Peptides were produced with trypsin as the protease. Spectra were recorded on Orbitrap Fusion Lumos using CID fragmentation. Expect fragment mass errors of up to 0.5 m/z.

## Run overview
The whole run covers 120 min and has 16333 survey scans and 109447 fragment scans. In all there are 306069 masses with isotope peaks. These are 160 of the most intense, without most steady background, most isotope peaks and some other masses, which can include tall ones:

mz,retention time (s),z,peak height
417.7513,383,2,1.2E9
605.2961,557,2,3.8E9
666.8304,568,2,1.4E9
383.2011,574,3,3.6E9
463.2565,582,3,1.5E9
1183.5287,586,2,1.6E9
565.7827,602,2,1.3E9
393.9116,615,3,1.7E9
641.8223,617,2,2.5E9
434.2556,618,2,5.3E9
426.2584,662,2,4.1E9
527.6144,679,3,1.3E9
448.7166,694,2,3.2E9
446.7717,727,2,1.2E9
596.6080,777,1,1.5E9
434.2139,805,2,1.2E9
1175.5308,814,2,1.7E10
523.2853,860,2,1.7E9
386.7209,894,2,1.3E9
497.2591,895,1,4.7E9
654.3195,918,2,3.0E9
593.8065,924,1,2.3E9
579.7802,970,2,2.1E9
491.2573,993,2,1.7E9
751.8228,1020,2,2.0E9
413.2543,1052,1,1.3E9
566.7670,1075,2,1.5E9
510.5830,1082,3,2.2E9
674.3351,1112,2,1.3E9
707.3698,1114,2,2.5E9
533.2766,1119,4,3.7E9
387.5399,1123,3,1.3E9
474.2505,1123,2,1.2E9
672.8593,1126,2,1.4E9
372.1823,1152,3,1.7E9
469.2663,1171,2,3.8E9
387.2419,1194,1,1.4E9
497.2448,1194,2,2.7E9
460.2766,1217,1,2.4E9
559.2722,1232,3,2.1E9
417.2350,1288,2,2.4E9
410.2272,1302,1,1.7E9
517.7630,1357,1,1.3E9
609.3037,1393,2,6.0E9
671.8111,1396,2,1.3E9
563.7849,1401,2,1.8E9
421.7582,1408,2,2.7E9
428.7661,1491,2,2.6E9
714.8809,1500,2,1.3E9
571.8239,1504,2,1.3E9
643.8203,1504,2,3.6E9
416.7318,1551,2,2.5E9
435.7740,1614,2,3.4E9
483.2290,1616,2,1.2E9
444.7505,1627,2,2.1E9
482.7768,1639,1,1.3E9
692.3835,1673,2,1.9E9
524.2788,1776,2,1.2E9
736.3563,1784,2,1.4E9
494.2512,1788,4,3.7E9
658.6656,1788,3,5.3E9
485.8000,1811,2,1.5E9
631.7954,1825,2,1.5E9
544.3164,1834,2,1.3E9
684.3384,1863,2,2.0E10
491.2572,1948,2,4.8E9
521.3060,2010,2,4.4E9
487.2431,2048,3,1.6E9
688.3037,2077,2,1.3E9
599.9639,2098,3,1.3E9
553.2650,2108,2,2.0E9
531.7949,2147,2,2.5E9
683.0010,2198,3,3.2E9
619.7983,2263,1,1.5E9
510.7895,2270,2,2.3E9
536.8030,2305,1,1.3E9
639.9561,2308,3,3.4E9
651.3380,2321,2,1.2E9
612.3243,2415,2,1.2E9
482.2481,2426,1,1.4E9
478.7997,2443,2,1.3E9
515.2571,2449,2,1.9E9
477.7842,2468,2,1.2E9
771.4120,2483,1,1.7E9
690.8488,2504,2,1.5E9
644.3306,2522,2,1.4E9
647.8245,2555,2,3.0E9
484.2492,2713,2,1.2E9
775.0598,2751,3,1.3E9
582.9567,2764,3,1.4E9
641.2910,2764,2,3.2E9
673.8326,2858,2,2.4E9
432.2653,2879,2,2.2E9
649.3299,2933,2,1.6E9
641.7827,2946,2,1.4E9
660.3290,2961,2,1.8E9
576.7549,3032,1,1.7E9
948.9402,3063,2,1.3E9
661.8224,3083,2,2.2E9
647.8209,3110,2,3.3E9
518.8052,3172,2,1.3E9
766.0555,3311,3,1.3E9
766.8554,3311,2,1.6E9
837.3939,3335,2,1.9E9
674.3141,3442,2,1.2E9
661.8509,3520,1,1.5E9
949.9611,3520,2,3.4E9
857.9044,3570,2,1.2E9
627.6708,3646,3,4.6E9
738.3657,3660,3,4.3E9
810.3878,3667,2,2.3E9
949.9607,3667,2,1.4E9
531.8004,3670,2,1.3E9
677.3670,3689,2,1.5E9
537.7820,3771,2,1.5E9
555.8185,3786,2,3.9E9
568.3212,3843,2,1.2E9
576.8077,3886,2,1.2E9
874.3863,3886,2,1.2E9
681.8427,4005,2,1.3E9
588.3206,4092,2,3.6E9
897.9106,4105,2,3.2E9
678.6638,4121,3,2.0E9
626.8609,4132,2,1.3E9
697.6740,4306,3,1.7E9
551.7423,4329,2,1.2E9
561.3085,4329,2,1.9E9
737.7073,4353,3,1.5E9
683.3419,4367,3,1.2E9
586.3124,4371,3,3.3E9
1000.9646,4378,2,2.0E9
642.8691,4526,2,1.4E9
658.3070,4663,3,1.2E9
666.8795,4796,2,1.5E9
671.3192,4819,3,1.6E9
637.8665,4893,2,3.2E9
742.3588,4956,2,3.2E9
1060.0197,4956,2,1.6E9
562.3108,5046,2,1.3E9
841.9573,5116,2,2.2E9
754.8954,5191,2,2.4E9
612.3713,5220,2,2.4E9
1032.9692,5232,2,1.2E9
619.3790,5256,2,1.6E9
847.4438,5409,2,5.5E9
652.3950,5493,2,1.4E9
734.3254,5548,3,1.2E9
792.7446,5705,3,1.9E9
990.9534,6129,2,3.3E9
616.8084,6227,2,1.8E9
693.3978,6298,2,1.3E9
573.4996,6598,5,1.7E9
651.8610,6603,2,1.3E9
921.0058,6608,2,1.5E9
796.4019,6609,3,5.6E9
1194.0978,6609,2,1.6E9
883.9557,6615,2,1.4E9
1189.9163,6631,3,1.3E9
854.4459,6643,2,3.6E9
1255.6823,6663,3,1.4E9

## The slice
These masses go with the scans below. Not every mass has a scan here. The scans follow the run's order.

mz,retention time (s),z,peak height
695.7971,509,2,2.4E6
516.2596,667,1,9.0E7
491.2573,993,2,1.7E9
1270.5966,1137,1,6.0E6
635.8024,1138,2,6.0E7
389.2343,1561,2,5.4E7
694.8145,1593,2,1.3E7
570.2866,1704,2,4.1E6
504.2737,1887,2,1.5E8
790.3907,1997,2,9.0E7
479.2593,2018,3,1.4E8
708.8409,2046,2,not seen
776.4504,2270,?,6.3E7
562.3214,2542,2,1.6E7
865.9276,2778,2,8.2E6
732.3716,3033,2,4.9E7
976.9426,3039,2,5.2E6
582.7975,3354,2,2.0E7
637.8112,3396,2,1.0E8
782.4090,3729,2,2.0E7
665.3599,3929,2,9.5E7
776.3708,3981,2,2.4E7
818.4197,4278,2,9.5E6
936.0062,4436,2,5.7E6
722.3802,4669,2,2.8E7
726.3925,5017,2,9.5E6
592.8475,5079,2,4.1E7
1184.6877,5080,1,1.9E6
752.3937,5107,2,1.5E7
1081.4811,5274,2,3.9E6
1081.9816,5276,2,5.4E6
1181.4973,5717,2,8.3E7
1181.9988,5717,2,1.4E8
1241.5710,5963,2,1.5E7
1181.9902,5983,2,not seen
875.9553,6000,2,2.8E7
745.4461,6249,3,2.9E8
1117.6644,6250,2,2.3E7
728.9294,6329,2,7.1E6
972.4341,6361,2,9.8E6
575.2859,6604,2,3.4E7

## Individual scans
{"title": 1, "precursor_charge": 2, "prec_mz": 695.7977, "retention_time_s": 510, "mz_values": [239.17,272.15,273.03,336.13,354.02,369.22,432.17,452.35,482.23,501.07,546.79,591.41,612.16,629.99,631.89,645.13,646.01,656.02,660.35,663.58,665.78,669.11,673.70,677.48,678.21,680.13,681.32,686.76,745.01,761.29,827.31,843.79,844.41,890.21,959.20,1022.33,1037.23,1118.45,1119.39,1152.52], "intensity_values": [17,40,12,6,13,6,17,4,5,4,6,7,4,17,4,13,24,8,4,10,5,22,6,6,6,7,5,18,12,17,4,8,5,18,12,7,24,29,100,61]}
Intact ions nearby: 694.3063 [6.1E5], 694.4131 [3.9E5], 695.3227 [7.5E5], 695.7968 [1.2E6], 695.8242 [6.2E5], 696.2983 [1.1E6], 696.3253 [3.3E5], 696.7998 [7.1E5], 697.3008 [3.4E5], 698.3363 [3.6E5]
Top hit: THDFEDVDNNGK (prob. 99%)
Ion assignments: 239.17: b2; 336.13: b3-H2O; 354.02: b3; 432.17: y4; 501.07: b4; 612.16: b5-H2O; 629.99: b5; 645.13: y11²⁺; 646.01: y6; 686.76: p-H2O²⁺; 745.01: b6; 761.29: y7; 844.41: b7; 890.21: y8; 959.20: b8; 1037.23: y9; 1152.52: y10

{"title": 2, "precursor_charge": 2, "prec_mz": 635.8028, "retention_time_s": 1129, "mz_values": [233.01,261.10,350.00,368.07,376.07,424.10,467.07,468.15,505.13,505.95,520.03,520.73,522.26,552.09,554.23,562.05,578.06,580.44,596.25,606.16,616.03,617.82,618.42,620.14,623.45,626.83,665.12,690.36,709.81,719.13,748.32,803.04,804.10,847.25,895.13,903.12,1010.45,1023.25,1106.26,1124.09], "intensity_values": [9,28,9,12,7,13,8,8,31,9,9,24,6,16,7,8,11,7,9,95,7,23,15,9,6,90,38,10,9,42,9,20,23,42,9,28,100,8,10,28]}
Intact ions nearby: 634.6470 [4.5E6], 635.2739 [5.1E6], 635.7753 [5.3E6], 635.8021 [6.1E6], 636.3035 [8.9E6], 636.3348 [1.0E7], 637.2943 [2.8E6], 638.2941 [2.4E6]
Top hit: MEYQITEQTK (prob. 99%)
Ion assignments: 233.01: a2; 261.10: b2; 376.07: y3; 424.10: b3; 505.13: y4; 505.95: y4 iso1; 552.09: b4; 606.16: y5; 626.83: p-H2O²⁺; 665.12: b5; 719.13: y6; 748.32: b6-H2O; 847.25: y7; 895.13: b7; 1010.45: y8; 1023.25: b8; 1106.26: b9-H2O

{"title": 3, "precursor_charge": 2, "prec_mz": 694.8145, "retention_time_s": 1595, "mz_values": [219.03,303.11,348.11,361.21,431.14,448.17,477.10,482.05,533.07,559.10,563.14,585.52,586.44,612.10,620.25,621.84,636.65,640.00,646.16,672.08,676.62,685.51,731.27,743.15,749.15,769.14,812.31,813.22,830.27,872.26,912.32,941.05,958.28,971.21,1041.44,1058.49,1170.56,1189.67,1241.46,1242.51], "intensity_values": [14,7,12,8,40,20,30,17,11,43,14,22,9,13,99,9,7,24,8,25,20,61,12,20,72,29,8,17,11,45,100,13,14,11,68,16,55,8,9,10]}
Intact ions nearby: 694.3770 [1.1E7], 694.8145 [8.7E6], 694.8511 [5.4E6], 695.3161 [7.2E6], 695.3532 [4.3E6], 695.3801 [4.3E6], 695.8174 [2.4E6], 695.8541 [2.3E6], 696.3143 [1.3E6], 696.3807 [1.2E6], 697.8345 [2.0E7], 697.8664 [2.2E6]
Top hit: FAEEYEGDSTIK (prob. 99%)
Ion assignments: 219.03: b2; 348.11: b3; 361.21: y3; 431.14: y4-NH3; 448.17: y4; 477.10: b4; 563.14: y5; 585.52: y10²⁺; 612.10: a5; 620.25: y6; 640.00: b5; 685.51: p-H2O²⁺; 731.27: y7-H2O; 749.15: y7; 769.14: b6; 912.32: y8; 941.05: b8; 1041.44: y9; 1170.56: y10; 1241.46: y11; 1242.51: b11

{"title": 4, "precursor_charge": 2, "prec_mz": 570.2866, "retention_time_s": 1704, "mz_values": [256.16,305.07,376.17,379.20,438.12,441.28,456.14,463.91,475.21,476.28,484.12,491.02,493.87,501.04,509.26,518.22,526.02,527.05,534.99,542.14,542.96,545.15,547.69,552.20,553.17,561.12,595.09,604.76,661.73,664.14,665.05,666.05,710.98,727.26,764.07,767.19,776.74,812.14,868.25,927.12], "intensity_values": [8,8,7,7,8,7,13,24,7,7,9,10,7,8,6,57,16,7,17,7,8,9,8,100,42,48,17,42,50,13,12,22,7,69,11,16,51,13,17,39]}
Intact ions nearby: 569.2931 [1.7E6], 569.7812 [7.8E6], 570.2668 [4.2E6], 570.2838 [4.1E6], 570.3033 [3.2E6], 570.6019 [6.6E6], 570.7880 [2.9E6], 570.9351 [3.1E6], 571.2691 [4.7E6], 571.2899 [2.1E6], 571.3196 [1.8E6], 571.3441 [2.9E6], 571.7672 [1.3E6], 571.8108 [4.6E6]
Top hit: ASLTTATDGFR (prob. 98%)
Ion assignments: 305.07: y2-NH3; 379.20: y3; 456.14: b5-H2O; 491.02: y9²⁺; 545.15: b6; 561.12: p-H2O²⁺; 595.09: y5; 666.05: y6; 767.19: y7; 868.25: y8

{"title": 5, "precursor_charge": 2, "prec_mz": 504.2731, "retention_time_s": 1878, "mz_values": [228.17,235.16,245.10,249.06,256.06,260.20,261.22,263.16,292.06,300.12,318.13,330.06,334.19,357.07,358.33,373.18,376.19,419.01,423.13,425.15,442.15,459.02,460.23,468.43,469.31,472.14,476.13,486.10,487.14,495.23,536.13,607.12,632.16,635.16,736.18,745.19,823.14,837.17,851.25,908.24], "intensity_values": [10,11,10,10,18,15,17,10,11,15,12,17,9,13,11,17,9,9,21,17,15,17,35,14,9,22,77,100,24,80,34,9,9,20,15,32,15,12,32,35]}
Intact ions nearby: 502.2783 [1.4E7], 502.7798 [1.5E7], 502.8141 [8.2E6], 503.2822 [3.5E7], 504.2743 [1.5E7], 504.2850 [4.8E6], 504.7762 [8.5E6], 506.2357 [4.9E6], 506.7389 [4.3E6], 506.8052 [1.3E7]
Top hit: VGDTVIFEK (prob. 99%)
Ion assignments: 318.13: y5²⁺; 373.18: b4; 423.13: y3; 472.14: b5; 495.23: p-H2O²⁺; 536.13: y4; 635.16: y5; 736.18: y6; 851.25: y7; 908.24: y8

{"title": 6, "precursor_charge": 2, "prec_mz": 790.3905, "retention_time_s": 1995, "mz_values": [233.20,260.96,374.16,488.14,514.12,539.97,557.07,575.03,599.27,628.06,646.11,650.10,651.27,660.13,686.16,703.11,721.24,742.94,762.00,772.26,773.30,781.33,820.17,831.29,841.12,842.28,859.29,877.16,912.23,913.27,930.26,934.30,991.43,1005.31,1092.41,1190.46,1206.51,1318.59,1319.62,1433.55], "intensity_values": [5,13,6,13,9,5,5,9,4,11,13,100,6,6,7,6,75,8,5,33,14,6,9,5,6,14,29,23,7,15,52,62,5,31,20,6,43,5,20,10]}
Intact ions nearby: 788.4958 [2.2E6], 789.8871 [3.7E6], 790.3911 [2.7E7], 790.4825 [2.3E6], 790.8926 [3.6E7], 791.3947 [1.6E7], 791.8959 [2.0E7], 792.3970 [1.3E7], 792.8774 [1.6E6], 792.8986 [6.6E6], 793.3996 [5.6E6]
Top hit: PYINSAGGVAPYQDK (prob. 99%)
Ion assignments: 260.96: b2; 374.16: b3; 488.14: b4; 557.07: b5-H2O; 575.03: b5; 628.06: b6-H2O; 646.11: b6; 650.10: y5; 651.27: y5 iso1; 660.13: y13²⁺; 686.16: b7-NH3; 721.24: y6; 781.33: p-H2O²⁺; 820.17: y7; 831.29: a9; 841.12: b9-H2O; 842.28: b9-NH3; 859.29: b9; 877.16: y8; 912.23: b10-H2O; 913.27: b10-NH3; 930.26: b10; 934.30: y9; 1005.31: y10; 1092.41: y11; 1190.46: b12; 1206.51: y12; 1318.59: b13; 1319.62: y13; 1433.55: b14

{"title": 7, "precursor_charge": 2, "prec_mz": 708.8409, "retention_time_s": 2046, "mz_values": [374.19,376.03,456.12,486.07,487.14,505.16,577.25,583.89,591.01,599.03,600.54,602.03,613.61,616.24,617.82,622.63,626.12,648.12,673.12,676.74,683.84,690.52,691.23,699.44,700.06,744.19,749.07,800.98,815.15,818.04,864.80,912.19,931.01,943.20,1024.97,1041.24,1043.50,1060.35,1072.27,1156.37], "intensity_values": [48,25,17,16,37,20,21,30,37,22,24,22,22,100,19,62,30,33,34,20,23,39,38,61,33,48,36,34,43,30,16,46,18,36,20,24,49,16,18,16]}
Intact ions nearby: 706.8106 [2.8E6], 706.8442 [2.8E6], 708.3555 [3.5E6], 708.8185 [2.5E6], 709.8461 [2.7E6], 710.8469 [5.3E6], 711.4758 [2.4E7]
Top hit: TATAEQAQEIHAF (prob. 99%)
Ion assignments: 374.19: y3; 456.12: b5-H2O; 487.14: y4; 602.03: b6; 613.61: y11-H2O²⁺; 616.24: y5; 622.63: y11²⁺; 626.12: b12²⁺; 673.12: b7; 699.44: p-H2O²⁺; 744.19: y6; 815.15: y7; 943.20: y8; 1043.50: b10; 1072.27: y9

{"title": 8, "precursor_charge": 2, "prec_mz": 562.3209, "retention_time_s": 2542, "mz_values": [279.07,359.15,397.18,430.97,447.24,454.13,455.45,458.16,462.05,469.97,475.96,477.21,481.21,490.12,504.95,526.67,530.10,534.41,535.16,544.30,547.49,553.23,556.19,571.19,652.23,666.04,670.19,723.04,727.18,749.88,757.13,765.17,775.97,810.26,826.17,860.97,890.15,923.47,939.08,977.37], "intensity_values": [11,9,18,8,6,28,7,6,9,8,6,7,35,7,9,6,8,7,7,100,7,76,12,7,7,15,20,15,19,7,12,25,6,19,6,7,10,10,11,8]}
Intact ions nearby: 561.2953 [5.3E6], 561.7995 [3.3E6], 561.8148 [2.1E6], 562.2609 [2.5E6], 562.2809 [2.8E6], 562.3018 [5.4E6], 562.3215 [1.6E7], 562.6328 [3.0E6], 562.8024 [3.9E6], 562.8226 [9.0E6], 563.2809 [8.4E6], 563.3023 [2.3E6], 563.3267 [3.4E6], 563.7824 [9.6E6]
Top hit: GSTIVLVGYSK (prob. 99%)
Ion assignments: 359.15: b4; 397.18: y3; 454.13: y4; 458.16: b5; 481.21: y9-H2O²⁺; 490.12: y9²⁺; 571.19: b6; 652.23: b7-H2O; 666.04: y6; 670.19: b7; 727.18: b8; 765.17: y7; 890.15: b9; 977.37: b10

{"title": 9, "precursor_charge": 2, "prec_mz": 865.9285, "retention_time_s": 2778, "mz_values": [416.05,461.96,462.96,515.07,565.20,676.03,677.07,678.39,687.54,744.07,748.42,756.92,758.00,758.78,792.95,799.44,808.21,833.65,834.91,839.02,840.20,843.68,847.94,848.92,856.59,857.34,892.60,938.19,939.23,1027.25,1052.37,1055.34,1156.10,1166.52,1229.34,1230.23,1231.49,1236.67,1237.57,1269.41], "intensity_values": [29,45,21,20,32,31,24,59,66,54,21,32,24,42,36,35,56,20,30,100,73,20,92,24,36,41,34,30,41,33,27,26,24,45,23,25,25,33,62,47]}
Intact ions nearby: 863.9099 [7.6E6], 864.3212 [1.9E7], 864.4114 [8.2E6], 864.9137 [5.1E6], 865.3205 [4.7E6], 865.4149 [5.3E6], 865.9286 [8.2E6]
Top hit: DQLHAN[Deamidated]LVYVDGTER (prob. 85%); else DQLHANLVYVDGTER selected as M+1 (prob. 5%)
Deamidation and a 13C precursor both add about 1 Da.
Ion assignments for the leading candidate: 461.96: y4; 565.20: b5; 676.03: y6; 687.54: y12²⁺; 744.07: y13²⁺; 808.21: y14²⁺; 839.02: y7; 856.59: p-H2O²⁺; 938.19: y8; 1055.34: b9; 1166.52: y10; 1237.57: y11; 1269.41: b11

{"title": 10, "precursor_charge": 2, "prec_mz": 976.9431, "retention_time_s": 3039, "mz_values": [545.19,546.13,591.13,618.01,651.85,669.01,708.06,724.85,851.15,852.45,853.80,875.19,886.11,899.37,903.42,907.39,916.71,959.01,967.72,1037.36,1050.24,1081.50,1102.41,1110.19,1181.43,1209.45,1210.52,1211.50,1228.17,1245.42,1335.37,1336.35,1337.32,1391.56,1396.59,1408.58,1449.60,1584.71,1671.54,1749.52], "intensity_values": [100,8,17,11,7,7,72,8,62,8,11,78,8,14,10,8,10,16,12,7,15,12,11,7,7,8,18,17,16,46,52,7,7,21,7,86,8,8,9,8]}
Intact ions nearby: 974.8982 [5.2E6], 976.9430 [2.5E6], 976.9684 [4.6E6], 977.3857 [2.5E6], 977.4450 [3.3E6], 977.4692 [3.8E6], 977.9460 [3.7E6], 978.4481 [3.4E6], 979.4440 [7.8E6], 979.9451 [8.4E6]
Top hit: VFQENPGMNEVYPGDTR (prob. 90%)
Ion assignments: 545.19: y5; 546.13: y5 iso1; 591.13: y10²⁺; 618.01: b5; 708.06: y6; 853.80: y15²⁺; 886.11: b8-NH3; 903.42: b8; 967.72: p-H2O²⁺; 1050.24: y9; 1181.43: y10; 1228.17: b11-NH3; 1245.42: b11; 1335.37: y12; 1336.35: y12 iso1; 1391.56: b12-NH3; 1408.58: b12; 1449.60: y13

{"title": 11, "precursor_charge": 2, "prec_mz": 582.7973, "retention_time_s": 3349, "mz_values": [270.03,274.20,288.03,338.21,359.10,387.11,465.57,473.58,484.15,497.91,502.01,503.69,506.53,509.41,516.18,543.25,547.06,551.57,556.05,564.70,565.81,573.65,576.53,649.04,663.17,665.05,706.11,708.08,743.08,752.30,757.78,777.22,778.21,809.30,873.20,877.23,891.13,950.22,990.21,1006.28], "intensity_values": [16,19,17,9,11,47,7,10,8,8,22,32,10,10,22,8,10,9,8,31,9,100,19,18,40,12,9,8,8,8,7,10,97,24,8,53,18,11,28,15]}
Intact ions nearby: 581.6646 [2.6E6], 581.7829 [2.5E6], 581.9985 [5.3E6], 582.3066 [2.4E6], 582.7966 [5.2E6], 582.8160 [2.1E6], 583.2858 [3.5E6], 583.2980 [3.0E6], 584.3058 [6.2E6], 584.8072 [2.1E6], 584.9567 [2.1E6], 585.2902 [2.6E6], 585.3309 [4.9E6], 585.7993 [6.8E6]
Top hit: GTEVDFEIVR (prob. 99%)
Ion assignments: 270.03: b3-H2O; 274.20: y2; 288.03: b3; 359.10: a4; 387.11: y3; 484.15: b5-H2O; 502.01: b5; 503.69: y8²⁺; 516.18: y4; 573.65: p-H2O²⁺; 649.04: b6; 663.17: y5; 778.21: y6; 873.20: b8-H2O; 877.23: y7; 891.13: b8; 990.21: b9; 1006.28: y8

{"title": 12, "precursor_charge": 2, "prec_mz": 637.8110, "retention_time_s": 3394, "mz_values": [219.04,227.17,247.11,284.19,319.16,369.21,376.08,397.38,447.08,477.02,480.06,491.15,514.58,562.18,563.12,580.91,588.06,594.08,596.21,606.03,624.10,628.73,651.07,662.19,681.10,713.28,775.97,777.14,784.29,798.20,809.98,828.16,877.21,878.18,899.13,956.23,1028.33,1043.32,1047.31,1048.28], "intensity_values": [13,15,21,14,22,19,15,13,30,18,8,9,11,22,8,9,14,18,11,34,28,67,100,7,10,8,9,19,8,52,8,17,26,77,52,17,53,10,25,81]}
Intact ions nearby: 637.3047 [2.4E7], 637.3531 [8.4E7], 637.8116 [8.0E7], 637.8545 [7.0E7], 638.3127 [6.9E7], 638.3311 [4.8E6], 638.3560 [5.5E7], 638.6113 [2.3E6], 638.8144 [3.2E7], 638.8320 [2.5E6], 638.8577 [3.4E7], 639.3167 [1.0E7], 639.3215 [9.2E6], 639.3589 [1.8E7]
Top hit: VFETFGFQSGR (prob. 99%)
Ion assignments: 219.04: a2; 376.08: b3; 447.08: y4; 477.02: b4; 514.58: y9²⁺; 588.06: y10²⁺; 594.08: y5; 606.03: b5-H2O; 624.10: b5; 628.73: p-H2O²⁺; 651.07: y6; 681.10: b6; 798.20: y7; 828.16: b7; 899.13: y8; 956.23: b8; 1028.33: y9; 1043.32: b9

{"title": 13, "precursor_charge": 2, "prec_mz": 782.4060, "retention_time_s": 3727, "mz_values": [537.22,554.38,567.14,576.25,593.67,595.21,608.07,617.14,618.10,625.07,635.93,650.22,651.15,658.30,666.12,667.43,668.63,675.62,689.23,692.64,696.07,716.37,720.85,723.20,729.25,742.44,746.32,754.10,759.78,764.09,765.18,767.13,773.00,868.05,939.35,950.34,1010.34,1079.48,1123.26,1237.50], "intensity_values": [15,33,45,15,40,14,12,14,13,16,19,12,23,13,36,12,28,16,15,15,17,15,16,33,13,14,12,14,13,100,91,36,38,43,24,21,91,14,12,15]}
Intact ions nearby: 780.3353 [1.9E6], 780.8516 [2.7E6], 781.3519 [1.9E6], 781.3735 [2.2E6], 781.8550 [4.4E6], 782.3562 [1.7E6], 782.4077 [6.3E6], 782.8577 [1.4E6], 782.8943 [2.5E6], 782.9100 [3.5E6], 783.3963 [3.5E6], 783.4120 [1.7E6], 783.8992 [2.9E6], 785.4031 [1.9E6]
Top hit: VNINIAATTVDNYR (prob. 99%)
Ion assignments: 537.22: b5-NH3; 554.38: b5; 567.14: y4; 608.07: b6-NH3; 625.07: b6; 666.12: y5; 675.62: y12²⁺; 696.07: b7; 767.13: y6; 773.00: p-H2O²⁺; 868.05: y7; 939.35: y8; 1010.34: y9; 1123.26: y10; 1237.50: y11

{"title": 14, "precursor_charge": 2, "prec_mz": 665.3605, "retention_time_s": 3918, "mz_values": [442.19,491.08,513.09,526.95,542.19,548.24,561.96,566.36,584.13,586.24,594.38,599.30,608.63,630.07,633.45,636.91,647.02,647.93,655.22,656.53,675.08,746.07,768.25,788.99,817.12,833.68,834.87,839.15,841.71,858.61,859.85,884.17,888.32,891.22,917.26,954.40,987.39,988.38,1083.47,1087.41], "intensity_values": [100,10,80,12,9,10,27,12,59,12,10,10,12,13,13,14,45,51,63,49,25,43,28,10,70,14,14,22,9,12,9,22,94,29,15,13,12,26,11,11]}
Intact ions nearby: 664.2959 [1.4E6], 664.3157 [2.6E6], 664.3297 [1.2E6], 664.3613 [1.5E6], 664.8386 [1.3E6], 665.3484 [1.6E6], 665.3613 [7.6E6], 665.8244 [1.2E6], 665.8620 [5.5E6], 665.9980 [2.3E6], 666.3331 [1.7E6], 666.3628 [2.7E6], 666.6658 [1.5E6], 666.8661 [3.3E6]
Top hit: FVEDAIAAAPGLR (prob. 99%)
Ion assignments: 442.19: y4; 491.08: b4; 513.09: y5; 542.19: y11²⁺; 561.96: b5; 584.13: y6; 655.22: y7; 656.53: p-H2O²⁺; 675.08: b6; 746.07: b7; 768.25: y8; 817.12: b8; 839.15: y9; 888.32: b9; 954.40: y10; 1083.47: y11

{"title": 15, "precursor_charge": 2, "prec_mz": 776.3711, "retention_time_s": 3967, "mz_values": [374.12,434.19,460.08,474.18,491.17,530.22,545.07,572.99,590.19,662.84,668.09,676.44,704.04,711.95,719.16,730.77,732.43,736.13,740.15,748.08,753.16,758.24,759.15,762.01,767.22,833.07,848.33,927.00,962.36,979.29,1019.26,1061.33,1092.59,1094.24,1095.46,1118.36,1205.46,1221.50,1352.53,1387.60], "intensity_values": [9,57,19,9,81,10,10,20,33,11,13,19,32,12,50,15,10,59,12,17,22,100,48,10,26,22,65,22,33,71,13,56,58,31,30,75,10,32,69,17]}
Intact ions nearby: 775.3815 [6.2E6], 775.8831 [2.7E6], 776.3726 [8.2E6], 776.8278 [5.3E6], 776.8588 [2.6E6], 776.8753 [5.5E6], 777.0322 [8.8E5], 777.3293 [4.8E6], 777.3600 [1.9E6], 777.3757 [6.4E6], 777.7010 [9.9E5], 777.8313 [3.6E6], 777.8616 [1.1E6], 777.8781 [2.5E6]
Top hit: AQMELMEEVGSTVK (prob. 99%)
Ion assignments: 434.19: y4; 460.08: b4; 474.18: y5-NH3; 491.17: y5; 545.07: a5; 590.19: y6; 719.16: y7; 767.22: p-H2O²⁺; 848.33: y8; 962.36: b8; 979.29: y9; 1061.33: b9; 1092.59: y10; 1118.36: b10; 1205.46: b11; 1221.50: y11; 1352.53: y12; 1387.60: b13-H2O

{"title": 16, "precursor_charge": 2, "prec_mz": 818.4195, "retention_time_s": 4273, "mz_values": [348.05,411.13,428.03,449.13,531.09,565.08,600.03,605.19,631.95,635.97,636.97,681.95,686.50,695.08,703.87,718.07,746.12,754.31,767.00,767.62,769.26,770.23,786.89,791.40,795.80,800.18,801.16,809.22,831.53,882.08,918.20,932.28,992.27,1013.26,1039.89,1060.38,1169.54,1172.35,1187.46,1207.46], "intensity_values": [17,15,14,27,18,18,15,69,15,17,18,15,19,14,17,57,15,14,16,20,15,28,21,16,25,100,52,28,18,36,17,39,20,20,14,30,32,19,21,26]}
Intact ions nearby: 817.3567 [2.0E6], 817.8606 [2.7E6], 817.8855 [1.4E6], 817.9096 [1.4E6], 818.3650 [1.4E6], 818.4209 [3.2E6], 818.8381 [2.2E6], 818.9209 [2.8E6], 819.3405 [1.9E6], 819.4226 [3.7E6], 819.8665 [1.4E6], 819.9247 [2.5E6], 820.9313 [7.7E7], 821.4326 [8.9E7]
Top hit: EGNQFQTLLGVTGSGK (prob. 99%)
Ion assignments: 348.05: y4; 411.13: b4-H2O; 449.13: y5; 531.09: y6-NH3 or y11²⁺; 605.19: y7; 718.07: y8; 809.22: p-H2O²⁺; 831.53: y9; 918.20: b8; 932.28: y10; 1013.26: b9-H2O; 1060.38: y11; 1169.54: b11-H2O; 1187.46: b11; 1207.46: y12

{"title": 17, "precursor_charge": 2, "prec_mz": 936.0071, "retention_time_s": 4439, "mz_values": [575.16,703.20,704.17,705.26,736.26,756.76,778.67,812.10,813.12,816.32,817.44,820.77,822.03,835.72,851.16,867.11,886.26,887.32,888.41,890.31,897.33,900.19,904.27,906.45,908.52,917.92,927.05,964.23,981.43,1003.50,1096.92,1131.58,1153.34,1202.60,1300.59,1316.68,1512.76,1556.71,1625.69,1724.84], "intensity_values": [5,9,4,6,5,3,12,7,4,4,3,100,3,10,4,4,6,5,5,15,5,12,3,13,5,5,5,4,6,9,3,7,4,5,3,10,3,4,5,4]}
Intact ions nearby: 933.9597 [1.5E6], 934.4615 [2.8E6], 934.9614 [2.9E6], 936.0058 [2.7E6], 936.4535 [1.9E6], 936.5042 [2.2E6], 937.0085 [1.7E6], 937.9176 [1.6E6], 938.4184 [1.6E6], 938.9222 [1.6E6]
Top hit: VMPNINAQIGQSTSAIVK (prob. 99%)
Ion assignments: 705.26: y7; 816.32: y8-NH3; 820.77: y16²⁺; 890.31: y9; 927.05: p-H2O²⁺; 981.43: b9; 1003.50: y10; 1131.58: y11; 1202.60: y12; 1316.68: y13; 1512.76: b15; 1625.69: b16; 1724.84: b17

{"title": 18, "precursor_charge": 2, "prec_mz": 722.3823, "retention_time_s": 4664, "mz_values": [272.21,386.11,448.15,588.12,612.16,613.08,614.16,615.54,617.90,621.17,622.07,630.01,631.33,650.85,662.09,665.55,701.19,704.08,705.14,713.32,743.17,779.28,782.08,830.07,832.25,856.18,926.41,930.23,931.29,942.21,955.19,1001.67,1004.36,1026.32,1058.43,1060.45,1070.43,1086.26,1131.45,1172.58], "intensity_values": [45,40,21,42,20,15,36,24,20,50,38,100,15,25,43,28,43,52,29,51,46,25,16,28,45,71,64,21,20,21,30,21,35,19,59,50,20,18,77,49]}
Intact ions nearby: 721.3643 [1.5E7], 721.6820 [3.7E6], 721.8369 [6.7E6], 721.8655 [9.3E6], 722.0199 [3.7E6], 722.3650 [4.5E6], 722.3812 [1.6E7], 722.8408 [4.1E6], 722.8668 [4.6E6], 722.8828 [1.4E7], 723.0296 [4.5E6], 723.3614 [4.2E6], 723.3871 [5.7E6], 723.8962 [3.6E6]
Top hit: AFAQAVLEDINPR (prob. 99%)
Ion assignments: 272.21: y2; 386.11: y3; 588.12: b6; 614.16: y5; 701.19: b7; 713.32: p-H2O²⁺; 743.17: y6; 830.07: b8; 856.18: y7; 955.19: y8; 1026.32: y9; 1058.43: b10; 1172.58: b11

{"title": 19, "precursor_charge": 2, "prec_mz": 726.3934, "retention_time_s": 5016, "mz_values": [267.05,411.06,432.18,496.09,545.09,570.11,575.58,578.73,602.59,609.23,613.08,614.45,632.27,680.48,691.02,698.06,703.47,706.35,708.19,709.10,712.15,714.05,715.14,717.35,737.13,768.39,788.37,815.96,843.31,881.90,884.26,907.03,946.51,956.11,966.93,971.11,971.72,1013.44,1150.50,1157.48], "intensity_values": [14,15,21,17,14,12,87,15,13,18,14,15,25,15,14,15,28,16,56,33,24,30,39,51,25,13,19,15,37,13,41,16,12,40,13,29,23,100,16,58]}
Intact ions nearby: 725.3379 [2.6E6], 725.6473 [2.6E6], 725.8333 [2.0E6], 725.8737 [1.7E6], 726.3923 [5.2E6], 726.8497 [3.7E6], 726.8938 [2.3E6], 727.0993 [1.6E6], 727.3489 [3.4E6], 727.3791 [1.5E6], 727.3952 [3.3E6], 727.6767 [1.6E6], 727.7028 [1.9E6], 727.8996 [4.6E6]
Top hit: GMLHGIQGLLQER (prob. 99%)
Ion assignments: 411.06: a4; 432.18: y3; 496.09: b5; 545.09: y4; 575.58: y10²⁺; 609.23: b6; 632.27: y11²⁺; 698.06: y12²⁺ or y6-NH3; 715.14: y6; 717.35: p-H2O²⁺; 737.13: b7; 843.31: y7; 956.11: y8; 1013.44: y9; 1150.50: y10

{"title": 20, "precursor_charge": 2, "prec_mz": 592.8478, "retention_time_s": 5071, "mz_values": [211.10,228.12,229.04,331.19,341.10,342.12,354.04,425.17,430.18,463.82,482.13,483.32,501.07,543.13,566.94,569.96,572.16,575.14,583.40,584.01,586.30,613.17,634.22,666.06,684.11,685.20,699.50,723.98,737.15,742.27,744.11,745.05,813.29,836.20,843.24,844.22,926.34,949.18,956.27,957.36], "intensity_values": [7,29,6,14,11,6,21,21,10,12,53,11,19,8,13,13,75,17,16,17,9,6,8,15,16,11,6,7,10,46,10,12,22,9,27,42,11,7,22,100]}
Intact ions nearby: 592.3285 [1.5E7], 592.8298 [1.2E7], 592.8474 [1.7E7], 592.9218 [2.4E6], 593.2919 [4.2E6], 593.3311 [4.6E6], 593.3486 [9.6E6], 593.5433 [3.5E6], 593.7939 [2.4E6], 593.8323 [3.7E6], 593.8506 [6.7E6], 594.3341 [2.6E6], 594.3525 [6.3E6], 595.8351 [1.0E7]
Top hit: EELAGLAAVLAK (prob. 99%)
Ion assignments: 354.04: b3-H2O; 430.18: y4; 463.82: y10²⁺; 482.13: b5-H2O; 483.32: b5-H2O iso1; 501.07: y5; 572.16: y6; 613.17: b6; 666.06: b7-H2O; 684.11: b7; 685.20: y7; 737.15: b8-H2O; 742.27: y8; 813.29: y9; 836.20: b9-H2O; 926.34: y10; 949.18: b10-H2O

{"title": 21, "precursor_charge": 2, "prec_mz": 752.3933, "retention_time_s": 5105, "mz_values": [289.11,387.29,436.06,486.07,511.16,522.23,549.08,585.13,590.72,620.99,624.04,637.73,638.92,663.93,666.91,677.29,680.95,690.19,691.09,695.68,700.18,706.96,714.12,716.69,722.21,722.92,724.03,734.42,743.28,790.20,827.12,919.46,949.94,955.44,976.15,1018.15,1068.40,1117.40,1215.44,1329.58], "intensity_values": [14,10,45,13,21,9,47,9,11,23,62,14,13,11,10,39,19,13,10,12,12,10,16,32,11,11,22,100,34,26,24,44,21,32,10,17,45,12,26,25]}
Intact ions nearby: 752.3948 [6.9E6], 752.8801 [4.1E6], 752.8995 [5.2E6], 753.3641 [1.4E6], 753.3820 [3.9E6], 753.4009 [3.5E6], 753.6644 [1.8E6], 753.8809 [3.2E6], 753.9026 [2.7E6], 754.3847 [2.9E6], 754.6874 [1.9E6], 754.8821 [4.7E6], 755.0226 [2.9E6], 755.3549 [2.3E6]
Top hit: AAVDEVELQIFNR (prob. 99%)
Ion assignments: 289.11: y2; 436.06: y3; 486.07: b5; 549.08: y4; 585.13: b6; 677.29: y5; 714.12: b7; 716.69: y12²⁺; 743.28: p-H2O²⁺; 790.20: y6; 827.12: b8; 919.46: y7; 955.44: b9; 1068.40: b10; 1215.44: b11; 1329.58: b12

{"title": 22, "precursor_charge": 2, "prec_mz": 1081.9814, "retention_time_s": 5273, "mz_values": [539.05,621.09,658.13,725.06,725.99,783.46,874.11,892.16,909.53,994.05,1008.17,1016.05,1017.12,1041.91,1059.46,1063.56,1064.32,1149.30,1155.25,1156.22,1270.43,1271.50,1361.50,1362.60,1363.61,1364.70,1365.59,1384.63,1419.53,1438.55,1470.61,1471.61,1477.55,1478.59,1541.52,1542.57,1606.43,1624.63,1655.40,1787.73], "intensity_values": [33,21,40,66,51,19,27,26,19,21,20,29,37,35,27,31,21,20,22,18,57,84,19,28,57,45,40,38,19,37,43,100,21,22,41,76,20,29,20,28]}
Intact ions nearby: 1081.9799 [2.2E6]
Top hit: ASGEYIASLDSDDIWYDNK selected as M+1 (prob. 90%)
Ion assignments: 539.05: y4; 621.09: b6; 725.06: y5; 874.11: b9-H2O; 892.16: b9; 909.53: y15²⁺; 1155.25: y9; 1156.22: y9 iso1; 1270.43: y10; 1419.53: b14-H2O; 1470.61: y12; 1541.52: y13

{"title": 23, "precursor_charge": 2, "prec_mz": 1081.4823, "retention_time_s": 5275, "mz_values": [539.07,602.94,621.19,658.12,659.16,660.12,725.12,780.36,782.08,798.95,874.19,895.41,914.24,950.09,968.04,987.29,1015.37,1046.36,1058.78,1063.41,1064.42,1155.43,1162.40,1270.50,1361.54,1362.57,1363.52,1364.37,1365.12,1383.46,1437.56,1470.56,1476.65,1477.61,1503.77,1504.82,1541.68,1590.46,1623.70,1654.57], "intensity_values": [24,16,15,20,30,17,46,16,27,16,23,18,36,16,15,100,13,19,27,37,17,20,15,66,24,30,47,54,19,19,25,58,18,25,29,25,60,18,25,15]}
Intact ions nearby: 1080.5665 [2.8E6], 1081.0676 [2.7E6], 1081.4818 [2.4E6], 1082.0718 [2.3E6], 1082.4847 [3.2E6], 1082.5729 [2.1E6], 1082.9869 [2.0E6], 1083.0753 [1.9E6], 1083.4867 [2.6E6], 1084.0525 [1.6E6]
Top hit: ASGEYIASLDSDDIWYDNK (prob. 99%)
Ion assignments: 539.07: y4; 621.19: b6; 725.12: y5; 1046.36: y18²⁺; 1155.43: y9; 1270.50: y10; 1383.46: y11; 1437.56: b14; 1470.56: y12; 1541.68: y13; 1623.70: b15; 1654.57: y14

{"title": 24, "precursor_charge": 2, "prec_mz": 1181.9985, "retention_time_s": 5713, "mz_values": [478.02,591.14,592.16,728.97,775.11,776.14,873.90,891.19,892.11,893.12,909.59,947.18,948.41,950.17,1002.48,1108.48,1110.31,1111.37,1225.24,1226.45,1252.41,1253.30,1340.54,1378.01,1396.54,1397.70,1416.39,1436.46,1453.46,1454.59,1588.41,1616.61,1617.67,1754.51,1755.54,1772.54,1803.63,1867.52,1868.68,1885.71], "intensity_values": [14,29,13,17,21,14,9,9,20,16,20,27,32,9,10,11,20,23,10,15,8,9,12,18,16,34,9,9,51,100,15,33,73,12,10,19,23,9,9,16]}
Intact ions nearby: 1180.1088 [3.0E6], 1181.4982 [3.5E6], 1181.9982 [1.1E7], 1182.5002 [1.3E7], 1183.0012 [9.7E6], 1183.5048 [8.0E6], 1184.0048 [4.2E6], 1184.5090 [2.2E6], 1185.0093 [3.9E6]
Top hit: GWDSNWYGGN[Deamidated]DYGDALLEDSK (prob. 80%); else GWDSNWYGGNDYGDALLEDSK selected as M+1 (prob. 10%)
Deamidation and a 13C precursor both add about 1 Da.
Ion assignments for the leading candidate: 478.02: y4; 591.14: y5; 592.16: y5 iso1; 728.97: b6-NH3; 775.11: y7; 891.19: b7-H2O; 892.11: b7-NH3; 947.18: y9; 948.41: b8-H2O; 1110.31: y10; 1225.24: y11 or a11; 1253.30: b11; 1340.54: y12; 1397.70: y13; 1416.39: b12; 1436.46: y14-H2O; 1454.59: y14; 1588.41: b14; 1617.67: y15; 1754.51: b16-H2O; 1772.54: b16; 1803.63: y16; 1867.52: b17-H2O; 1885.71: b17

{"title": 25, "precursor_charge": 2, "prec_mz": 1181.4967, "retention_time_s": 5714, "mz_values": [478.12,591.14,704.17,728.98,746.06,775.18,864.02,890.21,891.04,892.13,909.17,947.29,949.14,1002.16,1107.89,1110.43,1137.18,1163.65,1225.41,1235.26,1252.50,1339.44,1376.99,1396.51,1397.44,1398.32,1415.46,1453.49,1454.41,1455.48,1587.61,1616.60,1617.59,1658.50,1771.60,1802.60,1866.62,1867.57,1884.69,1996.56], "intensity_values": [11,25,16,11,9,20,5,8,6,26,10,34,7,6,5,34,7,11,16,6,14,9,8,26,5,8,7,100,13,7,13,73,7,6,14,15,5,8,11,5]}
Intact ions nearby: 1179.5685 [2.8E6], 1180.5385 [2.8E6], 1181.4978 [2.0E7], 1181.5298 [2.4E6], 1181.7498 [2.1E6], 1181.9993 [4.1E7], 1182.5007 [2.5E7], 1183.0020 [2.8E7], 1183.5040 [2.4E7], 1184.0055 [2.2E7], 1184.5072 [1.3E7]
Top hit: GWDSNWYGGNDYGDALLEDSK (prob. 99%)
Ion assignments: 478.12: y4; 591.14: y5; 704.17: y6; 728.98: b6-NH3; 746.06: b6; 775.18: y7; 890.21: y8; 891.04: y8 iso1; 892.13: b7-NH3; 909.17: b7; 947.29: y9; 949.14: b8-NH3; 1002.16: y18²⁺; 1110.43: y10; 1137.18: b10; 1225.41: y11; 1235.26: b11-NH3; 1252.50: b11; 1339.44: y12; 1396.51: y13; 1398.32: b12-NH3; 1415.46: b12; 1453.49: y14; 1587.61: b14; 1616.60: y15; 1617.59: y15 iso1; 1658.50: b15; 1771.60: b16; 1802.60: y16; 1866.62: b17-H2O; 1867.57: b17-NH3; 1884.69: b17; 1996.56: b18-NH3

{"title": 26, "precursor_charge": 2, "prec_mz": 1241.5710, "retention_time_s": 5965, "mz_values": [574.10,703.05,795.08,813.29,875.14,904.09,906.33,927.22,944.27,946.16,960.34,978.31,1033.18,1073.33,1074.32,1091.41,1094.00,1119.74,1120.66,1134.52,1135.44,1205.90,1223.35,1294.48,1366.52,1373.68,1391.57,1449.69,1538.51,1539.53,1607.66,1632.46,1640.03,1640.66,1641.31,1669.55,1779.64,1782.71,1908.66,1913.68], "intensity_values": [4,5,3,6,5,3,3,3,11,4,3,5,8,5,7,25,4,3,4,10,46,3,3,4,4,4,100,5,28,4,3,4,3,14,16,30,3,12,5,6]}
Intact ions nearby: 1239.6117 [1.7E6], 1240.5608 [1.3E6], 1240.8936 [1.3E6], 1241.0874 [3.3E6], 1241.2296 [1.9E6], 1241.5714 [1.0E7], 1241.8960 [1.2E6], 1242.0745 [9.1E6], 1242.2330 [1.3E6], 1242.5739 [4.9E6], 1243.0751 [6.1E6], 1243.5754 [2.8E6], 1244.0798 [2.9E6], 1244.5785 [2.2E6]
Top hit: AIGQAQMIMFPGGFSAGDEPDGSAK (prob. 99%)
Ion assignments: 574.10: y6; 703.05: y7; 795.08: b8-H2O; 813.29: b8; 875.14: y9; 927.22: b9-NH3; 944.27: b9; 946.16: y10; 1033.18: y11; 1073.33: b10-H2O; 1074.32: b10-NH3; 1091.41: b10; 1205.90: y24²⁺; 1294.48: y14; 1391.57: y15; 1449.69: b14; 1538.51: y16; 1539.53: y16 iso1; 1607.66: b16; 1669.55: y17; 1779.64: b18; 1782.71: y18; 1908.66: b19; 1913.68: y19

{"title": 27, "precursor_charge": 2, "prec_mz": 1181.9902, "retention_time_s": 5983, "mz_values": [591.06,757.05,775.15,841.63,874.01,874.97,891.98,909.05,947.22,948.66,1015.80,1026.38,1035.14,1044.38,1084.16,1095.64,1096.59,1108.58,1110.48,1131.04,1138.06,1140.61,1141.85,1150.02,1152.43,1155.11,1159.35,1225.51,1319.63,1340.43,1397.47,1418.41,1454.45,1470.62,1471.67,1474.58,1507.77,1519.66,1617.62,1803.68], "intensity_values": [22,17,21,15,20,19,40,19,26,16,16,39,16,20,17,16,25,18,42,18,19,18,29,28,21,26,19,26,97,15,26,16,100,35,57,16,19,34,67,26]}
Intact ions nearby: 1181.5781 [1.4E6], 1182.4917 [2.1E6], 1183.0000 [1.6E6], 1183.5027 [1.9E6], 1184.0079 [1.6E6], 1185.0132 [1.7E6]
Compared with scan 25, this peptide measures about 0.99 Da heavier. Recurring here: that scan's b7, y5, y7, y9, y10 and y11.
Top hit: GWDSNWYGGN[Deamidated]DYGDALLEDSK (prob. 98%)
Ion assignments: 591.06: y5; 775.15: y7; 909.05: b7; 947.22: y9; 1110.48: y10; 1138.06: b10; 1225.51: y11; 1340.43: y12; 1397.47: y13; 1454.45: y14; 1617.62: y15; 1803.68: y16

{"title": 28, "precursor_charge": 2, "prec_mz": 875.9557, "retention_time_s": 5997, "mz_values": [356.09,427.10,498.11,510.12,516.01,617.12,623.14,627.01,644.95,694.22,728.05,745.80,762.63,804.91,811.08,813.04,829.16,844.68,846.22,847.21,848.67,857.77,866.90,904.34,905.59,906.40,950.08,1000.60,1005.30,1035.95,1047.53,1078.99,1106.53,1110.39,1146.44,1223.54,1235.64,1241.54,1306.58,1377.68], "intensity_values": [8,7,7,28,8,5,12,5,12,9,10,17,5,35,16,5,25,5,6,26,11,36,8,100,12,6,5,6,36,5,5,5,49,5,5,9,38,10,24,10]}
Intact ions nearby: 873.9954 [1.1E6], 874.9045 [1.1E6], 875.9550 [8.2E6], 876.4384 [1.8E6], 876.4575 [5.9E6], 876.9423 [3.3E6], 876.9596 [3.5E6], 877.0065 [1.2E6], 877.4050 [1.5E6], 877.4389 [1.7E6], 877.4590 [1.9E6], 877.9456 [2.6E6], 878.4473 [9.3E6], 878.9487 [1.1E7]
Top hit: EMLAAETTPLALSTFR (prob. 99%)
Ion assignments: 356.09: b3-H2O; 427.10: b4-H2O; 498.11: b5-H2O; 510.12: y4; 516.01: b5; 617.12: a6; 623.14: y5; 627.01: b6-H2O; 644.95: b6 or y12-H2O²⁺; 694.22: y6; 728.05: b7-H2O; 745.80: y14²⁺; 811.08: y15²⁺; 829.16: b8-H2O; 847.21: b8; 866.90: p-H2O²⁺; 904.34: y8; 1005.30: y9; 1106.53: y10; 1110.39: b11-H2O; 1223.54: b12-H2O; 1235.64: y11; 1241.54: b12; 1306.58: y12; 1377.68: y13

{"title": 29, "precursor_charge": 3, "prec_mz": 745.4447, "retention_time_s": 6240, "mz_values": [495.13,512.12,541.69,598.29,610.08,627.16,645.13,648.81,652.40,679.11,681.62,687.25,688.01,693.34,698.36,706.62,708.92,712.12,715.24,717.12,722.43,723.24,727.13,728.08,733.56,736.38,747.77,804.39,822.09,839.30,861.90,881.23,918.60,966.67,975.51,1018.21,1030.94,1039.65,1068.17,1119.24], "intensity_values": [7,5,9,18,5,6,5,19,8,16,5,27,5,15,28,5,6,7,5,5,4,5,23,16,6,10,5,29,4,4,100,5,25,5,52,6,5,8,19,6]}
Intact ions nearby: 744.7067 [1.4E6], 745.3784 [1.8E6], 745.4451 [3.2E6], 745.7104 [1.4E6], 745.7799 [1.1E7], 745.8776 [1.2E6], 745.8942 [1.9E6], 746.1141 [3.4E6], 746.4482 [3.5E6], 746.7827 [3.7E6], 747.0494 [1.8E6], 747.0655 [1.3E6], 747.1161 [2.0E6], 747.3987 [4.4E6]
Top hit: VGQNLDIVVTLPRNGSIVLVK (prob. 99%)
Ion assignments: 495.13: b5-NH3; 512.12: b5; 541.69: y10²⁺; 598.29: y11²⁺; 610.08: b6-NH3; 627.16: b6; 648.81: y12²⁺; 693.34: y19³⁺; 698.36: y13²⁺ or y7-NH3; 715.24: y7; 723.24: b7-NH3; 747.77: y14²⁺; 804.39: y15²⁺; 839.30: b8; 861.90: y16²⁺; 918.60: y17²⁺; 975.51: y18²⁺; 1068.17: y20²⁺

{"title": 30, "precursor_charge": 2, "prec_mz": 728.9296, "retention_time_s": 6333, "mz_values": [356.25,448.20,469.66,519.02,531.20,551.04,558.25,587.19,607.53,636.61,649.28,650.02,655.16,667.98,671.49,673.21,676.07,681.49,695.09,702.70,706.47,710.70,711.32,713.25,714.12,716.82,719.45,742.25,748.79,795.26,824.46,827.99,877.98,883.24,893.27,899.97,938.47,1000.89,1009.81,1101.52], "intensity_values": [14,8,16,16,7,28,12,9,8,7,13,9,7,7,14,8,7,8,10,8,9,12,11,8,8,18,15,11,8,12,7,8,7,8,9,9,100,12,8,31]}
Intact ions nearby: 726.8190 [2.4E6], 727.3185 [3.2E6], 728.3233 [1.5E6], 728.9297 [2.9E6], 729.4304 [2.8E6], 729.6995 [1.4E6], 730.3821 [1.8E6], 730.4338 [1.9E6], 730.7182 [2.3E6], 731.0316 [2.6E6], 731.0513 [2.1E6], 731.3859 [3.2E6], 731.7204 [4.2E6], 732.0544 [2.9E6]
Top hit: ELIYPVALNVGLR (prob. 99%)
Ion assignments: 356.25: b3; 469.66: y9²⁺; 519.02: b4; 558.25: y5; 671.49: y6; 742.25: y7; 824.46: y8-NH3; 938.47: y9; 1101.52: y10

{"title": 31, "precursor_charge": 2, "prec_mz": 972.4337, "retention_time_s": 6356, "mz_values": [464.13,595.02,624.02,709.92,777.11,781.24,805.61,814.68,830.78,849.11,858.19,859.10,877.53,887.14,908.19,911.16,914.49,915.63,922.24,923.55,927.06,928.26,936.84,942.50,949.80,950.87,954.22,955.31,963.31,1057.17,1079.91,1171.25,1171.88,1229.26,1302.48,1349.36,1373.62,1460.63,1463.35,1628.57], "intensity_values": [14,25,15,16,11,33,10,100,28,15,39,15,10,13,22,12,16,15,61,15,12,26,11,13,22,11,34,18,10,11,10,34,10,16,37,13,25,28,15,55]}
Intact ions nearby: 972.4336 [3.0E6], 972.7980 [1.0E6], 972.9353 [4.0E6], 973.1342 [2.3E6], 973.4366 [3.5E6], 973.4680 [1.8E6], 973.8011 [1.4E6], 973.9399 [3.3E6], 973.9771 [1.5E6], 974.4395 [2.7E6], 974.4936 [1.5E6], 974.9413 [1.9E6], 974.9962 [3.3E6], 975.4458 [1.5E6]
Top hit: NNSPASAMNEFADMGIFK (prob. 99%)
Ion assignments: 464.13: y4; 595.02: y5; 624.02: b7-H2O; 781.24: y7; 814.68: y15²⁺; 858.19: y16²⁺; 887.14: b9; 911.16: y8-NH3; 928.26: y8; 963.31: p-H2O²⁺; 1057.17: y9; 1171.25: y10; 1302.48: y11; 1349.36: b13; 1373.62: y12; 1460.63: y13; 1463.35: b14-NH3; 1628.57: y15

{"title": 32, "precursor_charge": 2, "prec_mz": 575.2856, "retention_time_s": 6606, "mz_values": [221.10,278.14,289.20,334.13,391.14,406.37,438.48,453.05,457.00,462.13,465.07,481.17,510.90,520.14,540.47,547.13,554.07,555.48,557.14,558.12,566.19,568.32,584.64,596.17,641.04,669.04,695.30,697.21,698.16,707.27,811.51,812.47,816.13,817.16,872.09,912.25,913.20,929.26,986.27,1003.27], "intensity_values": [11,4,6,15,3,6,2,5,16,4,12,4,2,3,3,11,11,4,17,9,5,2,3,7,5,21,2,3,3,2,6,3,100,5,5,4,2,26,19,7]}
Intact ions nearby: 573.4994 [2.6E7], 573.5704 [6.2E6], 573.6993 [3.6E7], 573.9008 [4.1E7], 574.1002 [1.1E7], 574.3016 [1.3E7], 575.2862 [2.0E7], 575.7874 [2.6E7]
Top hit: YGIFDYLMK (prob. 99%)
Ion assignments: 221.10: b2; 334.13: b3; 391.14: y3; 453.05: a4; 465.07: y7²⁺; 481.17: b4; 554.07: y4; 566.19: p-H2O²⁺; 596.17: b5; 669.04: y5; 816.13: y6; 817.16: y6 iso1; 872.09: b7; 912.25: y7-NH3; 913.20: y7-NH3 iso1; 929.26: y7; 986.27: y8; 1003.27: b8

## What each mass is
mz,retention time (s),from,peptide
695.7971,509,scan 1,THDFEDVDNNGK
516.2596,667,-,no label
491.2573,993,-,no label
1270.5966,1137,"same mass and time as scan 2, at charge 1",MEYQITEQTK
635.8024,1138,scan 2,MEYQITEQTK
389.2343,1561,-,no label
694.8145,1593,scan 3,FAEEYEGDSTIK
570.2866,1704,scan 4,ASLTTATDGFR
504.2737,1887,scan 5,VGDTVIFEK
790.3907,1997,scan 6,PYINSAGGVAPYQDK
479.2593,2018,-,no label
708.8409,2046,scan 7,TATAEQAQEIHAF
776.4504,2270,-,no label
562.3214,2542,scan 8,GSTIVLVGYSK
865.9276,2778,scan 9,DQLHAN[Deamidated]LVYVDGTER
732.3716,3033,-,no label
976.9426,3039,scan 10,VFQENPGMNEVYPGDTR
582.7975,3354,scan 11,GTEVDFEIVR
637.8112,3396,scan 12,VFETFGFQSGR
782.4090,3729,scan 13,VNINIAATTVDNYR
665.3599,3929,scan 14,FVEDAIAAAPGLR
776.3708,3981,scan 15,AQMELMEEVGSTVK
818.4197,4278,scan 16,EGNQFQTLLGVTGSGK
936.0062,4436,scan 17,VMPNINAQIGQSTSAIVK
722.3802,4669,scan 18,AFAQAVLEDINPR
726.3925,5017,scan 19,GMLHGIQGLLQER
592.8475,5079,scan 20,EELAGLAAVLAK
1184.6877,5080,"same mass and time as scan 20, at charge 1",EELAGLAAVLAK
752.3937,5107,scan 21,AAVDEVELQIFNR
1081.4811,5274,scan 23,ASGEYIASLDSDDIWYDNK
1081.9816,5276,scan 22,ASGEYIASLDSDDIWYDNK selected as M+1
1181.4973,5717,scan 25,GWDSNWYGGNDYGDALLEDSK
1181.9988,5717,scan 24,GWDSNWYGGN[Deamidated]DYGDALLEDSK (uncertain)
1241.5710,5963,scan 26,AIGQAQMIMFPGGFSAGDEPDGSAK
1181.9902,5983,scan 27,GWDSNWYGGN[Deamidated]DYGDALLEDSK
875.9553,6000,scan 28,EMLAAETTPLALSTFR
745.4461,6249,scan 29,VGQNLDIVVTLPRNGSIVLVK
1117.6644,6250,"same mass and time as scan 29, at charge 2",VGQNLDIVVTLPRNGSIVLVK
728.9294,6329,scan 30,ELIYPVALNVGLR
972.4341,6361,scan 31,NNSPASAMNEFADMGIFK
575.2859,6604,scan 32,YGIFDYLMK